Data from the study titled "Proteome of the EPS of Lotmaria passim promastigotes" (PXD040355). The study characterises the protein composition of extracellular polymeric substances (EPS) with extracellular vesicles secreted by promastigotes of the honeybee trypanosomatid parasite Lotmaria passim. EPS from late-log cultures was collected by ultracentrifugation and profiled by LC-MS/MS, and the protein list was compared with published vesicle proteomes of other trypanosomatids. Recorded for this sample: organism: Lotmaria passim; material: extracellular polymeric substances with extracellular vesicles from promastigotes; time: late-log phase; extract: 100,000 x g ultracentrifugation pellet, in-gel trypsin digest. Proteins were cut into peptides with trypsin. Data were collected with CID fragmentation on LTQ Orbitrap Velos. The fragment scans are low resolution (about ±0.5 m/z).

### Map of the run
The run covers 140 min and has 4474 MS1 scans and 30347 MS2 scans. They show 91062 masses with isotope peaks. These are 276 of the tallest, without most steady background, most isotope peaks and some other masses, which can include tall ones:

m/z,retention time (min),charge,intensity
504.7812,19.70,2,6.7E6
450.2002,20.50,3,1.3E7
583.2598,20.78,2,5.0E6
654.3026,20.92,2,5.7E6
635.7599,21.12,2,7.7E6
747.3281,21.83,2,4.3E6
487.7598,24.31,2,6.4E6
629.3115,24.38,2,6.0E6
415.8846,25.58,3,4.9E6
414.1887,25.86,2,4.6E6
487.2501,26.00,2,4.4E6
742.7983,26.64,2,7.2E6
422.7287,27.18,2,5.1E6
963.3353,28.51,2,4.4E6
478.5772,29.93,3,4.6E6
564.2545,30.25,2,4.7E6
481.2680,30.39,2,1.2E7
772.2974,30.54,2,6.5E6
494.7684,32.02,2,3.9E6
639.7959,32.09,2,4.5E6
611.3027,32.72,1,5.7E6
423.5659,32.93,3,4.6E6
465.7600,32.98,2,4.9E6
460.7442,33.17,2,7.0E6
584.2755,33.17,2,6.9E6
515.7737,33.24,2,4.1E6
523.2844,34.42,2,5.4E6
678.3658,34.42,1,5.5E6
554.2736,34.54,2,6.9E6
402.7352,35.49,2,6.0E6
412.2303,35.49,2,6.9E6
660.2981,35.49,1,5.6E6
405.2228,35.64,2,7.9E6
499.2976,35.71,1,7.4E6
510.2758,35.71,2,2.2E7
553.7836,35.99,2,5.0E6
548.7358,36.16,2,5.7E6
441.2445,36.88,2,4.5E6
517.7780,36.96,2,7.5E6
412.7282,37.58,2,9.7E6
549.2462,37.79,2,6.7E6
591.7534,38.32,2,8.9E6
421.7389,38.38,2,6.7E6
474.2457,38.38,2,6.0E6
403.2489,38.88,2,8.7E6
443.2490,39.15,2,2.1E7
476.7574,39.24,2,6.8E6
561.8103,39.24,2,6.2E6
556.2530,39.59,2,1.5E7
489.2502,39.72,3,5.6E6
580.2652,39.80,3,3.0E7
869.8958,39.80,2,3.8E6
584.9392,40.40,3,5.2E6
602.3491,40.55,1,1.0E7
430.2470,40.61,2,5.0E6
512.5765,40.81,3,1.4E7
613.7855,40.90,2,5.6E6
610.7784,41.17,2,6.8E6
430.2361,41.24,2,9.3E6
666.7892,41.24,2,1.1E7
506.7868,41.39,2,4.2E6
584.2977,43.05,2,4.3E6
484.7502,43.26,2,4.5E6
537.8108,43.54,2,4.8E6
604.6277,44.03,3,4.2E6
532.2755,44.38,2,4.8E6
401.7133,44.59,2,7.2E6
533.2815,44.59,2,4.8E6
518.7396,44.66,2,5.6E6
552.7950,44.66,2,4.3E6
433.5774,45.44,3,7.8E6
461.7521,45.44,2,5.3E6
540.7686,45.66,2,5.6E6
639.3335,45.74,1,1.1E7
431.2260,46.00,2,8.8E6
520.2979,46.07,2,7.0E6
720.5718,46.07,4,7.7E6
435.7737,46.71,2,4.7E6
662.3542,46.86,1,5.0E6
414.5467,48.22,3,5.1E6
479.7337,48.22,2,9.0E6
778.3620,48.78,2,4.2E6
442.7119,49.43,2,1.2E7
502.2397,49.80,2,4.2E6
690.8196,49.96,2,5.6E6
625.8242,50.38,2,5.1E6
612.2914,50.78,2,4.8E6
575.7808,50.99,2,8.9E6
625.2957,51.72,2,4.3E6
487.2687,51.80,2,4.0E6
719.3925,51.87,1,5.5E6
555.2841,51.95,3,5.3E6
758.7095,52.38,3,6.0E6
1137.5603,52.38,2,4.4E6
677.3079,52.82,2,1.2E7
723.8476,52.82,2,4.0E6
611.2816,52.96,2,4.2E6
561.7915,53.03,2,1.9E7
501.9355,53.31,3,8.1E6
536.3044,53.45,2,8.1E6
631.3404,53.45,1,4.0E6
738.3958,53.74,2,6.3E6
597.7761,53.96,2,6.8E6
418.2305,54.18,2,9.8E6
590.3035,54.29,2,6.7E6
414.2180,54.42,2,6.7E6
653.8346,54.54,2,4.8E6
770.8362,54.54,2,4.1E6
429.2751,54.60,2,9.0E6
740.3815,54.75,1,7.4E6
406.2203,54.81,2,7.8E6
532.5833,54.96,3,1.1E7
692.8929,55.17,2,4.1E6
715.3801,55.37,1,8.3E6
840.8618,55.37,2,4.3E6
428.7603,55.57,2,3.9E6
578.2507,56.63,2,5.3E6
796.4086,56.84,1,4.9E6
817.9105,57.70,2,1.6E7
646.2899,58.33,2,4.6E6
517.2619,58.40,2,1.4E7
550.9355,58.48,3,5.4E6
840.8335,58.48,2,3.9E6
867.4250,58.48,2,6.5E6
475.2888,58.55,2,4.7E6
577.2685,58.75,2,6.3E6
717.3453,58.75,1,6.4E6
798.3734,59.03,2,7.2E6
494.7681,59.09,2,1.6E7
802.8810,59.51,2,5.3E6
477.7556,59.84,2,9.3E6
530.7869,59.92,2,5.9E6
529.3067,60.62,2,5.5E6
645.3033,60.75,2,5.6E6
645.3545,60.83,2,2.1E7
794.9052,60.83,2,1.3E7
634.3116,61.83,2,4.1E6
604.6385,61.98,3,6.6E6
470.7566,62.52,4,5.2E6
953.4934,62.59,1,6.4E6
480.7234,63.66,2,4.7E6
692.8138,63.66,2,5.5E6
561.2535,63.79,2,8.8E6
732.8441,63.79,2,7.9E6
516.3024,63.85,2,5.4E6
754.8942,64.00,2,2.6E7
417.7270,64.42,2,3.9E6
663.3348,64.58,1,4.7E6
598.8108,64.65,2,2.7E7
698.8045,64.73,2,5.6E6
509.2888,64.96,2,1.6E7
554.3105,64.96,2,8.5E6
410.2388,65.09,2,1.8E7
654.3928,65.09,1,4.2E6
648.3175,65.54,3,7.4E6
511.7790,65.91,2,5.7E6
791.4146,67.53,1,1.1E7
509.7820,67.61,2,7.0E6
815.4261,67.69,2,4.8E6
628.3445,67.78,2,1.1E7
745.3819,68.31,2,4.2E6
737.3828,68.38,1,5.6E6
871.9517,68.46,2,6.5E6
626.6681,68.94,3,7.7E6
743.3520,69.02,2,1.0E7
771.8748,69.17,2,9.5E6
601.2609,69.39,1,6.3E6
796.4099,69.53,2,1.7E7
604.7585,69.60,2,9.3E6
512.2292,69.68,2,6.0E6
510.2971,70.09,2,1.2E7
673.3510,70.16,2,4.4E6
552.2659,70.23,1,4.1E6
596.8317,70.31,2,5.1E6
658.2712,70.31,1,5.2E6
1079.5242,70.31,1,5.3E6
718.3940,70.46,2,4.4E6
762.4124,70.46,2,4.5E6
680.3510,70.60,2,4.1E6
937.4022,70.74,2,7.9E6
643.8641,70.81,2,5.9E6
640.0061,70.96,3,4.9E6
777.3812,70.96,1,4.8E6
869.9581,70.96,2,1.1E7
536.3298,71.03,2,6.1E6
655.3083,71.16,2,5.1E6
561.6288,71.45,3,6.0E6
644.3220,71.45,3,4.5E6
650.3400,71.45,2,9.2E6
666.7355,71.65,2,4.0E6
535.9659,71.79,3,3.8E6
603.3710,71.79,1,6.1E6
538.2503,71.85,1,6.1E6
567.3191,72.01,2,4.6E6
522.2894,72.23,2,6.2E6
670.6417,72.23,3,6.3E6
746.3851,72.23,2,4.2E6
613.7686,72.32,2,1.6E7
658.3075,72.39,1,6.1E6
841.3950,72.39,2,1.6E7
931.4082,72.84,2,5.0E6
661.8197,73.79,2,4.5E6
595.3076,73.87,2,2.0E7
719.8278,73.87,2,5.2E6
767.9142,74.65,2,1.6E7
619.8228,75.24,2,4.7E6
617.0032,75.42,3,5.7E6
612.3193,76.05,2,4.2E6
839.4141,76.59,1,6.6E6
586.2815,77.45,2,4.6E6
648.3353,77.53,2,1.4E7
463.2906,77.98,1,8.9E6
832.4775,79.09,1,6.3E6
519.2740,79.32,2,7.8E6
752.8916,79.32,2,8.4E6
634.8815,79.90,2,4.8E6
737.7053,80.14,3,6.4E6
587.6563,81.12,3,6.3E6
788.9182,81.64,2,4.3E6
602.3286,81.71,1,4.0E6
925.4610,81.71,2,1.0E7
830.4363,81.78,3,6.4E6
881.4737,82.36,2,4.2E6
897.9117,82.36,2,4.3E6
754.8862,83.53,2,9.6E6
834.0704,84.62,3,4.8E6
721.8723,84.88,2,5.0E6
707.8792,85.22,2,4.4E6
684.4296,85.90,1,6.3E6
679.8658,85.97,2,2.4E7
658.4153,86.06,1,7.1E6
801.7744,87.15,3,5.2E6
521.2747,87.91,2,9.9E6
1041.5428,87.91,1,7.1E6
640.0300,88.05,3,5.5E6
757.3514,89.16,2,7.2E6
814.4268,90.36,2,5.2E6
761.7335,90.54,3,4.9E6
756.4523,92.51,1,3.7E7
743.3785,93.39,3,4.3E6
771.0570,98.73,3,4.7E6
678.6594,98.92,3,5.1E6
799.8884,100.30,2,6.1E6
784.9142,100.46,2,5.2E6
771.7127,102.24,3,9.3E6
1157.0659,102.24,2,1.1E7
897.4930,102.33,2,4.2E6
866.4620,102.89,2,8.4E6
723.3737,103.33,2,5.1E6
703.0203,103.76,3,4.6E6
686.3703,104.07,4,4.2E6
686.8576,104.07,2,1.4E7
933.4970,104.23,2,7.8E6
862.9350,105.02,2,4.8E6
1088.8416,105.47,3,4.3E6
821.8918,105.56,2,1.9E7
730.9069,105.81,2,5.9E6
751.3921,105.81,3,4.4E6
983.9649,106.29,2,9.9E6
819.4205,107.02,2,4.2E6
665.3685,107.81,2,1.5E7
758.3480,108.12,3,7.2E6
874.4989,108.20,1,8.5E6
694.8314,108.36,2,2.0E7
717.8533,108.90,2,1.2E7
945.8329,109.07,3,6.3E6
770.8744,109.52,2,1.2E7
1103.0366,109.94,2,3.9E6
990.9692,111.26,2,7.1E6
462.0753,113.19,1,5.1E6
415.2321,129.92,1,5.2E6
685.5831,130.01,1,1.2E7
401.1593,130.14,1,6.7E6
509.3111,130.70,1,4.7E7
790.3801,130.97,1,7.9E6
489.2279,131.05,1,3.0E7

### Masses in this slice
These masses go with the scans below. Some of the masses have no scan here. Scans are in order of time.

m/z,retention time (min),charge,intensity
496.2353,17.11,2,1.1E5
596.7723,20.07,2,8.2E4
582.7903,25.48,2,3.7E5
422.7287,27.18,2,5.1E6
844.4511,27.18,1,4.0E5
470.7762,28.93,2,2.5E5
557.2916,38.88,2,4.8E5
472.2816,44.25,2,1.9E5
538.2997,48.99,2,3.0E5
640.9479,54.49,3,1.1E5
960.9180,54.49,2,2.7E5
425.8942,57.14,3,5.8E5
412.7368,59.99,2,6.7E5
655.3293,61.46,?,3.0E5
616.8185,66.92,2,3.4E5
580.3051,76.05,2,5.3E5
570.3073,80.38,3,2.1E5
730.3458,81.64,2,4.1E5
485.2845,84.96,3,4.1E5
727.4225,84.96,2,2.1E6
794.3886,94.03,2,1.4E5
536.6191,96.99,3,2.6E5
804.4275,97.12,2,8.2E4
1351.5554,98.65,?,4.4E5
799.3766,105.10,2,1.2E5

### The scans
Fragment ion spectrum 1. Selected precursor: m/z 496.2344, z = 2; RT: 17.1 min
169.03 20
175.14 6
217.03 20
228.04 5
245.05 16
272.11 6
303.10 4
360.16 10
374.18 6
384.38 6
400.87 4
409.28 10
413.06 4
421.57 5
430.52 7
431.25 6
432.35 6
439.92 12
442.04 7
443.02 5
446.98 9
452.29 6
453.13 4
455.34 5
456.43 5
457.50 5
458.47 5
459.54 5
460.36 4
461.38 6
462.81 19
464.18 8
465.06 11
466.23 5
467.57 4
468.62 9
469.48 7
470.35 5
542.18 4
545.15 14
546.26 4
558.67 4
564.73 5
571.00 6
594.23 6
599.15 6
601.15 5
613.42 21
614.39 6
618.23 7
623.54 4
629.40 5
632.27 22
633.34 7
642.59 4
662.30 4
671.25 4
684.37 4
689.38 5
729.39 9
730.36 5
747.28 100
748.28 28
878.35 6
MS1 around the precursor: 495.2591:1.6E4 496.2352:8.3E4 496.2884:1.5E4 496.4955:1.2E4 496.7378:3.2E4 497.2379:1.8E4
Best hit: LMDSGNAQR
Match confidence: firm
Could also be: none found
Identified fragments:
mz,ion
175.14,y1
217.03,a2
245.05,b2
303.10,y2
360.16,b3
374.18,y3
439.92,y8^2
545.15,y5
546.26,y5 13C
601.15,b6-NH3
618.23,b6
632.27,y6
633.34,y6 13C
671.25,b7-H2O
689.38,b7
747.28,y7
748.28,y7 13C
878.35,y8

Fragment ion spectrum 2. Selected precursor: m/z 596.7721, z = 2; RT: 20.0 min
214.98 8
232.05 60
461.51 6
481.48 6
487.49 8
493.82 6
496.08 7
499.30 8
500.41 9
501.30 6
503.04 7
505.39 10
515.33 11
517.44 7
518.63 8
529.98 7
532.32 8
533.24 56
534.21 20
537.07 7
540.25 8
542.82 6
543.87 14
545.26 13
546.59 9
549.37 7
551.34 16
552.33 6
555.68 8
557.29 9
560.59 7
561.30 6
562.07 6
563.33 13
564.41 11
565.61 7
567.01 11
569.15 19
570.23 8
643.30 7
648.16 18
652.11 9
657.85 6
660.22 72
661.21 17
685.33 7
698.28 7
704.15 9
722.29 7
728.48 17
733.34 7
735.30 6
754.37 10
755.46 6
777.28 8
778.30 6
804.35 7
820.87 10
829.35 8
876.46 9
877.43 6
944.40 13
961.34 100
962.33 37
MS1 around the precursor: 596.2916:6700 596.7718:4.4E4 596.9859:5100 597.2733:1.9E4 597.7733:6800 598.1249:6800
Best hit: C[Carbamidomethyl]RVEDSVDGR
Match confidence: firm
Could also be: none found
Identified fragments:
mz,ion
232.05,y2
533.24,y5
534.21,y5 13C
545.26,b4
643.30,b5-NH3
648.16,y6
660.22,b5
661.21,b5 13C
777.28,y7
829.35,b7-NH3
876.46,y8
877.43,y8 13C
944.40,b8-NH3
961.34,b8
962.33,b8 13C

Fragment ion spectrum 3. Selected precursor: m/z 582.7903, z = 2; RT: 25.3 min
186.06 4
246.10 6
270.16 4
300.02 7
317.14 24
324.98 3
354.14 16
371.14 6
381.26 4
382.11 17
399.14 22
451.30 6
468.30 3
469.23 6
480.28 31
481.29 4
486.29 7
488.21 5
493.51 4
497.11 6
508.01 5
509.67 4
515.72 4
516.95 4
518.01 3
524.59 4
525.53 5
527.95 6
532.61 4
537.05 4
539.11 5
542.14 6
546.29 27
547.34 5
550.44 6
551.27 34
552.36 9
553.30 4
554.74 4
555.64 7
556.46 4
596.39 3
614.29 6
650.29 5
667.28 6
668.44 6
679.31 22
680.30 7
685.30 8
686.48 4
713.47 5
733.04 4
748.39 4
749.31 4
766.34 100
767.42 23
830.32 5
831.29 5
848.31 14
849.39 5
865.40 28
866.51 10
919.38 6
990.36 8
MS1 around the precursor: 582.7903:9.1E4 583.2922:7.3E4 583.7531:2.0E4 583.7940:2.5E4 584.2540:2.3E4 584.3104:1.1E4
Best hit: GGGQVSQAYAAR
Match confidence: firm
Could also be: none found
Identified fragments:
mz,ion
246.10,y2
300.02,b4
317.14,y3
371.14,a5
382.11,b5-NH3
399.14,b5
469.23,b6-NH3
480.28,y4
481.29,y4 13C
486.29,b6
551.27,y5
552.36,y5 13C
614.29,b7
667.28,b8-H2O
679.31,y6
680.30,y6 13C
685.30,b8
686.48,b8 13C
748.39,y7-H2O
766.34,y7
767.42,y7 13C
830.32,b9-H2O
831.29,b9-NH3
848.31,b9
849.39,b9 13C
865.40,y8
866.51,y8 13C
919.38,b10
990.36,b11

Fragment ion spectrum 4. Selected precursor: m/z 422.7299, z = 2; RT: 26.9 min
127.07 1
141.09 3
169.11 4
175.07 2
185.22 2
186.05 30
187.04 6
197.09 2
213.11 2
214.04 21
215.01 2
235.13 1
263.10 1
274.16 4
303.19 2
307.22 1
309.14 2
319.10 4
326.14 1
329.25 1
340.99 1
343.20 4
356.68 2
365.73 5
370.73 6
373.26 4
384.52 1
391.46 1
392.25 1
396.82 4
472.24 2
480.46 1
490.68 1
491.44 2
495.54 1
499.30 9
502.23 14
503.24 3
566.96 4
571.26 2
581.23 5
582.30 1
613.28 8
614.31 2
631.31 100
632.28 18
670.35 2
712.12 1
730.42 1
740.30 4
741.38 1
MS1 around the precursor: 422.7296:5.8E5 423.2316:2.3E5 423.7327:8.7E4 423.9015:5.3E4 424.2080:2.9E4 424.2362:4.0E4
Best hit: AAAEEVVR
Match confidence: firm
Could also be: none found
Identified fragments:
mz,ion
175.07,y1
186.05,a3
214.04,b3
274.16,y2
343.20,b4
373.26,y3
472.24,b5
502.23,y4
503.24,y4 13C
613.28,y5-H2O
631.31,y5
632.28,y5 13C
670.35,b7

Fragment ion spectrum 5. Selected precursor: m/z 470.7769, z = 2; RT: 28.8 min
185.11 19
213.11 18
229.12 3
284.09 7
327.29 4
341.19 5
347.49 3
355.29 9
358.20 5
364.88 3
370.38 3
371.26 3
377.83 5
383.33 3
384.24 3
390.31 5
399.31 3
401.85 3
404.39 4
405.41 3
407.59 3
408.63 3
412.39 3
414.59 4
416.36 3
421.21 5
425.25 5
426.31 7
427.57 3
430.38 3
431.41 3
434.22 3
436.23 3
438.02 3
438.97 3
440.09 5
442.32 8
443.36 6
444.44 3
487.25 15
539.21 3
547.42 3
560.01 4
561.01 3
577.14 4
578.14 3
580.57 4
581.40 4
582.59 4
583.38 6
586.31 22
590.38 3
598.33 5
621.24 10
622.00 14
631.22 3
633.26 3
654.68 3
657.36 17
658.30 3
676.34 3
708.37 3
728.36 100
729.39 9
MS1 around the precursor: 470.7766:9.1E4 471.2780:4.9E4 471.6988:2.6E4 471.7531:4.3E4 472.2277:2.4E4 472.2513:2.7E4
Best hit: VIAAVENPK
Match confidence: firm
Could also be: none found
Identified fragments:
mz,ion
185.11,a2
213.11,b2
341.19,y3-NH3
355.29,b4
358.20,y3
487.25,y4
583.38,b6
586.31,y5
657.36,y6
658.30,y6 13C
728.36,y7
729.39,y7 13C

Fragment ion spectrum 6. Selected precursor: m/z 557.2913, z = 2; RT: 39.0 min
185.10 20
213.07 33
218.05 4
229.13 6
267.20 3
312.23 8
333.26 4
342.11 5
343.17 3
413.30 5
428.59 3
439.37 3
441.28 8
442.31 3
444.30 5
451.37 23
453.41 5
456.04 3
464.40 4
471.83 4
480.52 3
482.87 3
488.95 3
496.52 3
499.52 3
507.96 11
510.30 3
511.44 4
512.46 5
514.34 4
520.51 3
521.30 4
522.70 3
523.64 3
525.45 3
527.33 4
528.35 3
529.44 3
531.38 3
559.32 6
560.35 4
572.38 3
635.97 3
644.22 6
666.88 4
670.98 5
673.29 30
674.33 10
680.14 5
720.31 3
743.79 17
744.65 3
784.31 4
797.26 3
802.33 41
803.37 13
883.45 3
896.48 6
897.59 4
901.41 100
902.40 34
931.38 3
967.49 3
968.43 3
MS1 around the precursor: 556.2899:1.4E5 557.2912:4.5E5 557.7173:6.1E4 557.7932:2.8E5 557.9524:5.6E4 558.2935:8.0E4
Best hit: VLVENPEDAK
Match confidence: firm
Could also be: none found
Identified fragments:
mz,ion
185.10,a2
213.07,b2
218.05,y2
312.23,b3
333.26,y3
413.30,a4
441.28,b4
442.31,b4 13C
444.30,y4-H2O
451.37,y8^2
507.96,y9^2
527.33,a5
559.32,y5
673.29,y6
674.33,y6 13C
784.31,y7-H2O
802.33,y7
803.37,y7 13C
883.45,y8-H2O
896.48,b8
897.59,b8 13C
901.41,y8
902.40,y8 13C
967.49,b9

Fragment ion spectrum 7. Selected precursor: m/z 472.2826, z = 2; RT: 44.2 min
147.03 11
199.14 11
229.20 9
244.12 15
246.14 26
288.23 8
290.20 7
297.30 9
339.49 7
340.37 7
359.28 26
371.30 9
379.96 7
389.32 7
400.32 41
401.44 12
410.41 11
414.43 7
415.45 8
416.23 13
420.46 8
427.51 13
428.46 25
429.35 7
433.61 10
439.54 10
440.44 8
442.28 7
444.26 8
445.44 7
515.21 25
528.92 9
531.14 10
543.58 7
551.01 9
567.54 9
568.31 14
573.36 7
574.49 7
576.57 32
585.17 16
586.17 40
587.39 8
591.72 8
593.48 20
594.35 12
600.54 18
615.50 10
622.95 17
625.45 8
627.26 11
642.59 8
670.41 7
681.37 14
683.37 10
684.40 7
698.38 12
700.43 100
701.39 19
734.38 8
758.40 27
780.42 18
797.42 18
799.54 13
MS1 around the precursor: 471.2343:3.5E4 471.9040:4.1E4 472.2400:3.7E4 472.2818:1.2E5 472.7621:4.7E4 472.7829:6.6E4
Best hit: SGVNNILVK
Match confidence: good
Could also be: KDINNIVK (speculative)
Another sequence also explains some of the peaks.
Identified fragments, taking the likeliest candidate:
mz,ion
147.03,y1
244.12,b3
246.14,y2
359.28,y3
400.32,y7^2
444.26,a5
568.31,b6-NH3
670.41,a7
681.37,b7-NH3
683.37,y6-NH3
698.38,b7
700.43,y6
701.39,y6 13C
780.42,b8-NH3
797.42,b8
799.54,y7

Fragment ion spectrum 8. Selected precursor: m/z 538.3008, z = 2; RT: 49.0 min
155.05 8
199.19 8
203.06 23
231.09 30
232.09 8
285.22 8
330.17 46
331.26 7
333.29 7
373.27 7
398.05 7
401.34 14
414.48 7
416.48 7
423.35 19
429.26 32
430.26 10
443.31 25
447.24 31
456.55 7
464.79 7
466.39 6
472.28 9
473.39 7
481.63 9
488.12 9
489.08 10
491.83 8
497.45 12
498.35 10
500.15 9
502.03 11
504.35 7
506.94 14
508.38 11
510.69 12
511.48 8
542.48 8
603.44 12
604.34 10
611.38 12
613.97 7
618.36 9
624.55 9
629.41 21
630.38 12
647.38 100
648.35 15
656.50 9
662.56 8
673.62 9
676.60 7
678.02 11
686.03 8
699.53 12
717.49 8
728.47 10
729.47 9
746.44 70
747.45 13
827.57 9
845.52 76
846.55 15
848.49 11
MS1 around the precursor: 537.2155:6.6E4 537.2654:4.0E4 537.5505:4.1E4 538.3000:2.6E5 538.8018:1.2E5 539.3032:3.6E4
Best hit: VMVVLSNTGR
Match confidence: firm
Could also be: none found
Identified fragments:
mz,ion
203.06,a2
231.09,b2
330.17,b3
333.29,y3
401.34,a4
423.35,y8^2
429.26,b4
447.24,y4
542.48,b5
611.38,b6-H2O
629.41,b6
647.38,y6
648.35,y6 13C
728.47,y7-H2O
746.44,y7
747.45,y7 13C
845.52,y8
846.55,y8 13C

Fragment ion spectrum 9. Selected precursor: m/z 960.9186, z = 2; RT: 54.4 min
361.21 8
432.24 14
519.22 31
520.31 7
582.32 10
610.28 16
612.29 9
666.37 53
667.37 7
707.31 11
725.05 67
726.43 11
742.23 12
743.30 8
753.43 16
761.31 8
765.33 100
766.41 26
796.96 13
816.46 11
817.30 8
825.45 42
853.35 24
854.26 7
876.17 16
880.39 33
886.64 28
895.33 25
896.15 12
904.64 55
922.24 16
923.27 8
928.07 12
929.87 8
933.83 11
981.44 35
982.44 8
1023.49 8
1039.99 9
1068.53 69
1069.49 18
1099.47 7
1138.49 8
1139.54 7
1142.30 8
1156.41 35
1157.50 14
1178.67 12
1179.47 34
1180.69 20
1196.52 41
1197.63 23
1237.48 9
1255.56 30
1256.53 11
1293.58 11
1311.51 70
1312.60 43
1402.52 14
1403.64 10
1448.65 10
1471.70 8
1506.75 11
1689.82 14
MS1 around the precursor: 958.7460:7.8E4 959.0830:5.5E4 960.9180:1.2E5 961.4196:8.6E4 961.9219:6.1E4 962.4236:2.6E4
Best hit: [Acetyl]-AGTGSGHDQSTDVFSAEGR
Match confidence: firm
Could also be: none found
Identified fragments:
mz,ion
361.21,y3
432.24,y4
519.22,y5
520.31,y5 13C
582.32,a7
610.28,b7
666.37,y6
667.37,y6 13C
707.31,b8-H2O
725.05,y13^2
753.43,y14^2
765.33,y7
766.41,y7 13C
796.96,y15^2
816.46,y16-H2O^2
825.45,y16^2
853.35,b9
854.26,b9 13C
876.17,y17^2
880.39,y8
895.33,y18-H2O^2
904.64,y18^2
981.44,y9
982.44,y9 13C
1023.49,b11-H2O
1068.53,y10
1069.49,y10 13C
1138.49,b12-H2O
1156.41,b12
1157.50,b12 13C
1179.47,y11-NH3
1196.52,y11
1197.63,y11 13C
1237.48,b13-H2O
1255.56,b13
1256.53,b13 13C
1293.58,y12-H2O
1311.51,y12
1312.60,y12 13C
1402.52,b14
1403.64,b14 13C
1448.65,y13
1471.70,b15-H2O
1689.82,b17

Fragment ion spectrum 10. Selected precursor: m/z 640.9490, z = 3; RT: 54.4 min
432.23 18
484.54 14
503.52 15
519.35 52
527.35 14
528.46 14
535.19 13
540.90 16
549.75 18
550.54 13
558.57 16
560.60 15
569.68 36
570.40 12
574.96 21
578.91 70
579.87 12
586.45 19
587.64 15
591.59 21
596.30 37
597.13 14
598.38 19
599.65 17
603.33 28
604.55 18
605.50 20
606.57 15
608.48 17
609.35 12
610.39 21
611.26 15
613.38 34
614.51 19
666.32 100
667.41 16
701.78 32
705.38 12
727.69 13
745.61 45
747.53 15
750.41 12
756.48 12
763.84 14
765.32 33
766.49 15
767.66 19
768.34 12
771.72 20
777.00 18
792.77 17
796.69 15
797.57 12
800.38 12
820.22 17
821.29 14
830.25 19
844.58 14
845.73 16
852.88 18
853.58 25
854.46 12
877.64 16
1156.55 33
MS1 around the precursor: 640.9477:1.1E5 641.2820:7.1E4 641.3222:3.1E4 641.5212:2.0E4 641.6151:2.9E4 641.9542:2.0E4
The same neutral mass as scan 9, at another charge and at about the same time. Shared peaks include that scan's b7, b12, y4, y5, y6 and y7.
Best hit: [Acetyl]-AGTGSGHDQSTDVFSAEGR
Match confidence: firm
Could also be: none found
Identified fragments:
mz,ion
432.23,y4
519.35,y5
578.91,b12^2
610.39,b7
666.32,y6
667.41,y6 13C
701.78,b14^2
745.61,b15^2
765.32,y7
766.49,y7 13C
845.73,b17^2
1156.55,b12

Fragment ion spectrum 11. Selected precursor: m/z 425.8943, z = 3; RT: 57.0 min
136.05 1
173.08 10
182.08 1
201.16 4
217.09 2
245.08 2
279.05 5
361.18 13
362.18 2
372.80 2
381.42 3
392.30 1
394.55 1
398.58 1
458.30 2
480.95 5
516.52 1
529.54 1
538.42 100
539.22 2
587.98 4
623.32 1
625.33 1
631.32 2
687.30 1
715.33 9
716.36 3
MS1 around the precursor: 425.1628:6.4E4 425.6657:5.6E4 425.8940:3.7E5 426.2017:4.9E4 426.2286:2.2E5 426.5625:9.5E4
Best hit: TVDGVSLKDWR
Match confidence: firm
Could also be: none found
Identified fragments:
mz,ion
173.08,a2
201.16,b2
361.18,y2
362.18,y2 13C
480.95,y8^2
538.42,y9^2
587.98,y10^2

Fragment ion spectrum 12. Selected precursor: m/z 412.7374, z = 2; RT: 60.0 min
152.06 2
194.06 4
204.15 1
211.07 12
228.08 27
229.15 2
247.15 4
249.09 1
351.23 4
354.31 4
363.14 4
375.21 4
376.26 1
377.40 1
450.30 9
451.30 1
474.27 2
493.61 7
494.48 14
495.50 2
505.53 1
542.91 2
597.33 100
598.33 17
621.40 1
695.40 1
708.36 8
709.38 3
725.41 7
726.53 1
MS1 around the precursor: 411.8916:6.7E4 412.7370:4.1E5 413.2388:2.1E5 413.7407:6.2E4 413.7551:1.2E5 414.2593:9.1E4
Best hit: NLFFVGK
Match confidence: tentative
Could also be: none found
Identified fragments:
mz,ion
204.15,y2
211.07,b2-NH3
228.08,b2
375.21,b3
376.26,b3 13C
450.30,y4
451.30,y4 13C
597.33,y5
598.33,y5 13C

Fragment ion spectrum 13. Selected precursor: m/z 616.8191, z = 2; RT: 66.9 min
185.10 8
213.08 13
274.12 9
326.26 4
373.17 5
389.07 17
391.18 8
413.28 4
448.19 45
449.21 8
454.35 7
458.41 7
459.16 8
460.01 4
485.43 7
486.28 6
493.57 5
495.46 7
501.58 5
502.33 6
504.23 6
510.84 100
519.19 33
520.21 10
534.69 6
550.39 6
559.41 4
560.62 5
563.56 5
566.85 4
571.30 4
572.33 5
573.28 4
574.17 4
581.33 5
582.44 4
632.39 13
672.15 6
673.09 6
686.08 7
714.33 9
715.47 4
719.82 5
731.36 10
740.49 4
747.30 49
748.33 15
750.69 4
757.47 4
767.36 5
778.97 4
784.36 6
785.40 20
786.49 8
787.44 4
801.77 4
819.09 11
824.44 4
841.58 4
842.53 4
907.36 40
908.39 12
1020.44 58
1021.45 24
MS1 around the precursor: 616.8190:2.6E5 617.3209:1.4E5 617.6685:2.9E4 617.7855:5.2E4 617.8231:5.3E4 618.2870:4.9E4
Best hit: LVLC[Carbamidomethyl]DLAGSER
Match confidence: firm
Could also be: none found
Identified fragments:
mz,ion
185.10,a2
213.08,b2
326.26,b3
373.17,y3-H2O
391.18,y3
448.19,y4
449.21,y4 13C
486.28,b4
510.84,y9^2
519.19,y5
520.21,y5 13C
632.39,y6
714.33,b6
715.47,b6 13C
747.30,y7
748.33,y7 13C
767.36,b7-H2O
785.40,b7
786.49,b7 13C
824.44,b8-H2O
907.36,y8
908.39,y8 13C
1020.44,y9
1021.45,y9 13C

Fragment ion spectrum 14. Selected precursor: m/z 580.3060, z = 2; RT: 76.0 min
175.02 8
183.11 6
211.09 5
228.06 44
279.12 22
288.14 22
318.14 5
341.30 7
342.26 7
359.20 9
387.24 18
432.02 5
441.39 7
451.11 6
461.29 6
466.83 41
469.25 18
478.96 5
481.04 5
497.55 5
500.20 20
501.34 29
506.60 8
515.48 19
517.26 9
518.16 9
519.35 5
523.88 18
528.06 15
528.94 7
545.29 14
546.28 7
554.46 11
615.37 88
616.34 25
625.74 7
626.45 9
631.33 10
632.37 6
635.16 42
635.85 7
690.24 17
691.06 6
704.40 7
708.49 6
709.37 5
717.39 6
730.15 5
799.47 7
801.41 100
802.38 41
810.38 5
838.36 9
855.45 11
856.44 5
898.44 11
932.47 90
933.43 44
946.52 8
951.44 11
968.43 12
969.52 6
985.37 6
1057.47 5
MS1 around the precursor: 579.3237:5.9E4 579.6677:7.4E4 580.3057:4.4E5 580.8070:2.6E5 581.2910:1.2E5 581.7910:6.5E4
Best hit: LNMWNNVIR
Match confidence: firm
Could also be: none found
Identified fragments:
mz,ion
175.02,y1
211.09,b2-NH3
228.06,b2
288.14,y2
359.20,b3
387.24,y3
466.83,y7^2
501.34,y4
517.26,a4
523.88,y8^2
545.29,b4
615.37,y5
616.34,y5 13C
631.33,a5
801.41,y6
802.38,y6 13C
855.45,b7-NH3
856.44,b7-NH3 13C
932.47,y7
933.43,y7 13C
968.43,b8-NH3
969.52,b8-NH3 13C
985.37,b8

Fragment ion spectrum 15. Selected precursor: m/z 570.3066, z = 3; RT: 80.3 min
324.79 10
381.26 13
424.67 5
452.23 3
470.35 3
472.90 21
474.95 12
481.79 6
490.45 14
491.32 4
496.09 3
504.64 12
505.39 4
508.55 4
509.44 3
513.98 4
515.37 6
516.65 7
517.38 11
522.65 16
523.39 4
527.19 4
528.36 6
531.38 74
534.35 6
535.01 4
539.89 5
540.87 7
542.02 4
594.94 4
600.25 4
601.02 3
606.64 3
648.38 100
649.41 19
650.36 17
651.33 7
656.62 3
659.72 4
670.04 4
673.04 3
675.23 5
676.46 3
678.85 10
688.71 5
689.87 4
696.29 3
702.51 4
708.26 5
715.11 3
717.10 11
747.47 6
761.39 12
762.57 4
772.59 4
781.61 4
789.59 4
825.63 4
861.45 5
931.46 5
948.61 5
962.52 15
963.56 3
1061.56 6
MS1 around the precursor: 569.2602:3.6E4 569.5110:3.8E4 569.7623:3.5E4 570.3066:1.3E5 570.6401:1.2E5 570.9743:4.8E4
Best hit: HFYTVISNVPVASFK
Match confidence: firm
Could also be: none found
Identified fragments:
mz,ion
324.79,b5^2 or y6^2
381.26,y3
452.23,y4
472.90,b8-H2O^2
474.95,y9^2
481.79,b8^2
531.38,y10^2 or b9^2
534.35,y5-NH3
648.38,y6 or b5
747.47,y7
761.39,b6
762.57,b6 13C
861.45,y8
948.61,y9
962.52,b8
963.56,b8 13C

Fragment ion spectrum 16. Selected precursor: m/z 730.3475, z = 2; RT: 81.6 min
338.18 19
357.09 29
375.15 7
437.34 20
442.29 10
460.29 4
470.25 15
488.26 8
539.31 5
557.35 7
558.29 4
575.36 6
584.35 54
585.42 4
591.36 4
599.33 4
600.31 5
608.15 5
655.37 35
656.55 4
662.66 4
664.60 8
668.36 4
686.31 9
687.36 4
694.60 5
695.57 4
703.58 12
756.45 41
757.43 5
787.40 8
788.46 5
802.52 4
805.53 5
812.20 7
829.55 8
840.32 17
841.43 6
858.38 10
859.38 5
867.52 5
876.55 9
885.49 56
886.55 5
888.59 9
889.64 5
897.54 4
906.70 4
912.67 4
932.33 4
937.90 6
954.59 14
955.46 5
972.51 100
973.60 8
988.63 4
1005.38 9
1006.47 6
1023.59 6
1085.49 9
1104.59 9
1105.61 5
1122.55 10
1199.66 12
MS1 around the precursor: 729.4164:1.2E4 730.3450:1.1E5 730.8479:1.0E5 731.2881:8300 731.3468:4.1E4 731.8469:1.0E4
Best hit: EMNLSETAFVYR
Match confidence: firm
Could also be: none found
Identified fragments:
mz,ion
338.18,y2
357.09,b3-H2O
375.15,b3
437.34,y3
460.29,a4
470.25,b4-H2O
488.26,b4
557.35,b5-H2O
575.36,b5
584.35,y4
585.42,y4 13C
600.31,y10^2
655.37,y5
656.55,y5 13C
686.31,b6-H2O
756.45,y6
757.43,y6 13C
787.40,b7-H2O
858.38,b8-H2O
867.52,y7-H2O
876.55,b8
885.49,y7
886.55,y7 13C
954.59,y8-H2O
972.51,y8
973.60,y8 13C
1005.38,b9-H2O
1023.59,b9
1085.49,y9
1104.59,b10-H2O
1122.55,b10
1199.66,y10

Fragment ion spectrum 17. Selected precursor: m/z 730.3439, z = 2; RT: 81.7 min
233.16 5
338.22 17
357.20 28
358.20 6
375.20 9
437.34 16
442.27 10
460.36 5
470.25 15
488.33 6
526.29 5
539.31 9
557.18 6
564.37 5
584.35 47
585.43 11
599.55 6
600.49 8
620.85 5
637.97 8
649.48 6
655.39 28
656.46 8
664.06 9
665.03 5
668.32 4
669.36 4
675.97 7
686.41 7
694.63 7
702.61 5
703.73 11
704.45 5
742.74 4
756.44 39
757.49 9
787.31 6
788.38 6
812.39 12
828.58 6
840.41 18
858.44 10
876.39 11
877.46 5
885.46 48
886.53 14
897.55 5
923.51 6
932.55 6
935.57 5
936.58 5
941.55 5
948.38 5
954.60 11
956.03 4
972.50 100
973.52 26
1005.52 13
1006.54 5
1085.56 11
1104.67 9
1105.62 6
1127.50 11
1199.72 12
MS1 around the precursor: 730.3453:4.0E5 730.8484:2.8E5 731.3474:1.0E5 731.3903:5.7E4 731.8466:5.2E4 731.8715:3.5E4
Same precursor as scan 16 and at about the same time. The peaks in common include that scan's y4, y5, y6, y7, y8, y9, y10 and y10^2.
Best hit: EMNLSETAFVYR
Match confidence: firm
Could also be: none found
Identified fragments:
mz,ion
233.16,a2
338.22,y2
357.20,b3-H2O
375.20,b3
437.34,y3
460.36,a4
470.25,b4-H2O
488.33,b4
557.18,b5-H2O
584.35,y4
585.43,y4 13C
600.49,y10^2
655.39,y5
656.46,y5 13C
686.41,b6-H2O
704.45,b6
756.44,y6
757.49,y6 13C
787.31,b7-H2O
858.44,b8-H2O
876.39,b8
877.46,b8 13C
885.46,y7
886.53,y7 13C
972.50,y8
973.52,y8 13C
1005.52,b9-H2O
1085.56,y9
1199.72,y10

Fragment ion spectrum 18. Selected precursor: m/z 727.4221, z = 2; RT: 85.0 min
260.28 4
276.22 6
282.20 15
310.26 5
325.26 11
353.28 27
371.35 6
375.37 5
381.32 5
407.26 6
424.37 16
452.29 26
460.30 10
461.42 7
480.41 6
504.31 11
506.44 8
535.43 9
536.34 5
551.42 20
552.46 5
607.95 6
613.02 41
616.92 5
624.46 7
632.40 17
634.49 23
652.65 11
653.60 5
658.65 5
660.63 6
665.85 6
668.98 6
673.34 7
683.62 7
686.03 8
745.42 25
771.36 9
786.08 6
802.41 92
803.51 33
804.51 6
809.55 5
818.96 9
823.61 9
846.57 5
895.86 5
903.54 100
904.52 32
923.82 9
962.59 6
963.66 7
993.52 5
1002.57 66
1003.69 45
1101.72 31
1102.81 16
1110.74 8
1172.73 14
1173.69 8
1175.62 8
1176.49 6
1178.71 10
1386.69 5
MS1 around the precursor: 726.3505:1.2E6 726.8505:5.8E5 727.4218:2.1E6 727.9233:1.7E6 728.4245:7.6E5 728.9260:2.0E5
Best hit: APLAVVTGLQEVTR
Match confidence: firm
Could also be: none found
Identified fragments:
mz,ion
276.22,y2
282.20,b3
325.26,a4
353.28,b4
375.37,y3
424.37,a5
452.29,b5
504.31,y4
551.42,b6
552.46,b6 13C
624.46,a7
632.40,y5
634.49,b7-H2O or y12-H2O^2
745.42,y6
802.41,y7
803.51,y7 13C
903.54,y8
904.52,y8 13C
1002.57,y9
1003.69,y9 13C
1101.72,y10
1102.81,y10 13C
1172.73,y11
1173.69,y11 13C
1178.71,b12

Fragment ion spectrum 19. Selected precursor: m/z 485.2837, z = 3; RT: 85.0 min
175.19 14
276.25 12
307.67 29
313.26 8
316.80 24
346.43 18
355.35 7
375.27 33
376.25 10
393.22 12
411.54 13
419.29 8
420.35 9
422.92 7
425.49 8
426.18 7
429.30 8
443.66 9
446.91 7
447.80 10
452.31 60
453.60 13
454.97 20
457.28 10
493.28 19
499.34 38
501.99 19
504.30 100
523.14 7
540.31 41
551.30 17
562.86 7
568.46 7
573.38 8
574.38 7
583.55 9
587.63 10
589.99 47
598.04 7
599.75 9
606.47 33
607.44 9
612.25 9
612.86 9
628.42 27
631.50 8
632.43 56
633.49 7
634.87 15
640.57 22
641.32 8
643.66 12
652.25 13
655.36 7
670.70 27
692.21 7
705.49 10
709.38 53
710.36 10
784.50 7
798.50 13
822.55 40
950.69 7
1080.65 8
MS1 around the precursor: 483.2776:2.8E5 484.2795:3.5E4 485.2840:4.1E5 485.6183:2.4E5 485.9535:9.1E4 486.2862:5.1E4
Same neutral mass as scan 18, in a different charge state and at about the same time. Shared peaks include that scan's y2, y3, y4 and y5.
Best hit: APLAVVTGLQEVTR
Match confidence: firm
Could also be: none found
Identified fragments:
mz,ion
175.19,y1
276.25,y2
316.80,y5^2
346.43,b8-H2O^2
355.35,b8^2
375.27,y3
376.25,y3 13C
452.31,b5 or y8^2
501.99,y9^2
504.30,y4
540.31,b11^2
551.30,b6 or y10^2
589.99,b12^2
631.50,b13-H2O^2
632.43,y5
633.49,y5 13C
640.57,b13^2
643.66,y12^2
692.21,y13^2
709.38,b8
710.36,b8 13C
784.50,y7-H2O
822.55,b9
950.69,b10

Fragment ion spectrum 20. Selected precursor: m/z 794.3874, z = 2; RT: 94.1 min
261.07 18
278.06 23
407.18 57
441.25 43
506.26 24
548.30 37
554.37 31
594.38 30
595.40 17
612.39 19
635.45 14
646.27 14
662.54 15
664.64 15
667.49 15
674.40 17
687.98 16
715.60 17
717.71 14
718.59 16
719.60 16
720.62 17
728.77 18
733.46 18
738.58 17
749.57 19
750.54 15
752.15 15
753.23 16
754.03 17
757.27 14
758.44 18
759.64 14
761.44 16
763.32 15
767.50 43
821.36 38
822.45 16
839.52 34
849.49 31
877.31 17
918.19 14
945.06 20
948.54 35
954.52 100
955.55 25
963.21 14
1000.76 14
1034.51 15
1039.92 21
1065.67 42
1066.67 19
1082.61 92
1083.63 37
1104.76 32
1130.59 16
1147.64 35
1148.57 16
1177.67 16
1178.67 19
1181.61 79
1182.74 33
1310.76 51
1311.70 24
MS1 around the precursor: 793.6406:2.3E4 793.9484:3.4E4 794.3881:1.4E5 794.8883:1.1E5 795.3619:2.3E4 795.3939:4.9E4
Best hit: NYEVQDGDIIFFK
Match confidence: firm
Could also be: none found
Identified fragments:
mz,ion
261.07,b2-NH3
278.06,b2
407.18,b3
441.25,y3
506.26,b4
554.37,y4
667.49,y5
839.52,y7
954.52,y8
955.55,y8 13C
1034.51,b9
1082.61,y9
1083.63,y9 13C
1130.59,b10-NH3
1147.64,b10
1148.57,b10 13C
1181.61,y10
1182.74,y10 13C
1310.76,y11
1311.70,y11 13C

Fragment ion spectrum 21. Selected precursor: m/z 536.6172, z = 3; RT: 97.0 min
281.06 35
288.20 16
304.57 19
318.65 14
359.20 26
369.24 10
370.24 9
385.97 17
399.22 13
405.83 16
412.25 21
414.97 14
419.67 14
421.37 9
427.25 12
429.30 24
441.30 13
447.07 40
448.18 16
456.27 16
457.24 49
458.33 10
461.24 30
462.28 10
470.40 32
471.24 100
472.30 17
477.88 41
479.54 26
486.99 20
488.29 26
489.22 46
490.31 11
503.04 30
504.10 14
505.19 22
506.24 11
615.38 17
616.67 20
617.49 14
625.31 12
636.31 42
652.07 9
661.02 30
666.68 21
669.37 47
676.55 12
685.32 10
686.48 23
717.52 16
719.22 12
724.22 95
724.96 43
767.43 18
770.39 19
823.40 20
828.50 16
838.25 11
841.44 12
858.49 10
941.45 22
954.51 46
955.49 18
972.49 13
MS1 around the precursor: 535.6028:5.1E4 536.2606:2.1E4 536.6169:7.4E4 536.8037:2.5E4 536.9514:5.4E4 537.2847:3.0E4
Best hit: THGNLIMATFYALR
Match confidence: firm
Could also be: none found
Identified fragments:
mz,ion
288.20,y2
318.65,b6^2
359.20,y3
419.67,b8^2
421.37,y7^2
470.40,b9^2
486.99,y8^2
505.19,b5-H2O or y4-NH3
625.31,b11^2
636.31,b6
661.02,b12^2
669.37,y5
685.32,y12^2
717.52,b13^2
767.43,b7
770.39,y6
838.25,b8
841.44,y7
972.49,y8

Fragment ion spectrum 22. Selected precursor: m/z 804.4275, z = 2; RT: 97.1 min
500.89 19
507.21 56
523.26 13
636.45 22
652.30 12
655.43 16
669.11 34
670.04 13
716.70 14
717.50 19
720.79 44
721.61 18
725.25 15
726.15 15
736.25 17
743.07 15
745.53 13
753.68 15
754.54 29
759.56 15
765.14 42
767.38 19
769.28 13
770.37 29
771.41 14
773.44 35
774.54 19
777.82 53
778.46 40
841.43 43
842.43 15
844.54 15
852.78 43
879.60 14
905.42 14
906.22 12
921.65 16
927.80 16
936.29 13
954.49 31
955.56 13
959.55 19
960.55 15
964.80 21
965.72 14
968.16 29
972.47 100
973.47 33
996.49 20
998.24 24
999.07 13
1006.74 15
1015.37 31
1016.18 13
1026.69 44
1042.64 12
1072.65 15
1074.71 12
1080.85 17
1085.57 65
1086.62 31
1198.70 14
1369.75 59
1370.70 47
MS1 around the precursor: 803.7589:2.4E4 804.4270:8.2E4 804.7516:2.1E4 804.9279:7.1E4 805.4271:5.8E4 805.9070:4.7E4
Same neutral mass as scan 21, in a different charge state and at about the same time. Recurring here: that scan's b6, b7, b13^2, y6, y7 and y8.
Best hit: THGNLIMATFYALR
Match confidence: firm
Could also be: none found
Identified fragments:
mz,ion
523.26,b5
636.45,b6
652.30,y5-NH3
717.50,b13^2
767.38,b7
770.37,y6
771.41,y6 13C
841.43,y7
842.43,y7 13C
972.47,y8
973.47,y8 13C
1085.57,y9
1198.70,y10
1369.75,y12
1370.70,y12 13C

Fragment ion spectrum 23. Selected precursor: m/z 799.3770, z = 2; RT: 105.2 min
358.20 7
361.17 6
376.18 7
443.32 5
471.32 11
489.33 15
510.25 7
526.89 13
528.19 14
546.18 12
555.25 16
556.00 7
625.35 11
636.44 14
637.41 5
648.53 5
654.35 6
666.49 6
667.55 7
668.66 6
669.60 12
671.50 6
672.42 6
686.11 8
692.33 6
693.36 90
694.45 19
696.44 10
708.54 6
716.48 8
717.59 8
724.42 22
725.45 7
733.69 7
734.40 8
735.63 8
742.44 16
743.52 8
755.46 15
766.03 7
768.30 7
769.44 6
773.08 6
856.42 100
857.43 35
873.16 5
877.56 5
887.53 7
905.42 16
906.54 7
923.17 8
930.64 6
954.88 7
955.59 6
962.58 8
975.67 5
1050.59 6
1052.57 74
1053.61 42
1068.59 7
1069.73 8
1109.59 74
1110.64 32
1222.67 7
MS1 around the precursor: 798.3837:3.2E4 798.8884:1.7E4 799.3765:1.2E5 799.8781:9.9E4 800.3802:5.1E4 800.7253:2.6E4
Best hit: EMDLGPVYGFQWR
Match confidence: firm
Could also be: none found
Identified fragments:
mz,ion
358.20,b3-H2O
361.17,y2
376.18,b3
471.32,y3-H2O or b4-H2O
489.33,y3 or b4
526.89,y8^2
528.19,b5-H2O
546.18,b5
555.25,y9^2
625.35,b6-H2O
636.44,y4
637.41,y4 13C
669.60,y11^2
693.36,y5
694.45,y5 13C
724.42,b7-H2O
725.45,b7-H2O 13C
742.44,b7
743.52,b7 13C
856.42,y6
857.43,y6 13C
887.53,b8-H2O
905.42,b8
906.54,b8 13C
955.59,y7
962.58,b9
1052.57,y8
1053.61,y8 13C
1109.59,y9
1110.64,y9 13C
1222.67,y10

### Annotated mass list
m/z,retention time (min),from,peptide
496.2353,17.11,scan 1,LMDSGNAQR
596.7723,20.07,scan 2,C[Carbamidomethyl]RVEDSVDGR
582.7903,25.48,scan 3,GGGQVSQAYAAR
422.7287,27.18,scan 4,AAAEEVVR
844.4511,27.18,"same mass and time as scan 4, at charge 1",AAAEEVVR
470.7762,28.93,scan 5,VIAAVENPK
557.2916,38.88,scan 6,VLVENPEDAK
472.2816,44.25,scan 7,SGVNNILVK
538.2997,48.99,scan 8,VMVVLSNTGR
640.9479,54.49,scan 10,[Acetyl]-AGTGSGHDQSTDVFSAEGR
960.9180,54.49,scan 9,[Acetyl]-AGTGSGHDQSTDVFSAEGR
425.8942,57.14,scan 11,TVDGVSLKDWR
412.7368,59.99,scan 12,NLFFVGK (uncertain)
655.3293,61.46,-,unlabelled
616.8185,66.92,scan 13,LVLC[Carbamidomethyl]DLAGSER
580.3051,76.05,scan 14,LNMWNNVIR
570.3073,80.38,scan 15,HFYTVISNVPVASFK
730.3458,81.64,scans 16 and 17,EMNLSETAFVYR
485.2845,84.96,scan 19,APLAVVTGLQEVTR
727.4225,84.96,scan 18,APLAVVTGLQEVTR
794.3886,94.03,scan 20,NYEVQDGDIIFFK
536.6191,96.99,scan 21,THGNLIMATFYALR
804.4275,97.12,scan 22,THGNLIMATFYALR
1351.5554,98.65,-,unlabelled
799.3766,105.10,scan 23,EMDLGPVYGFQWR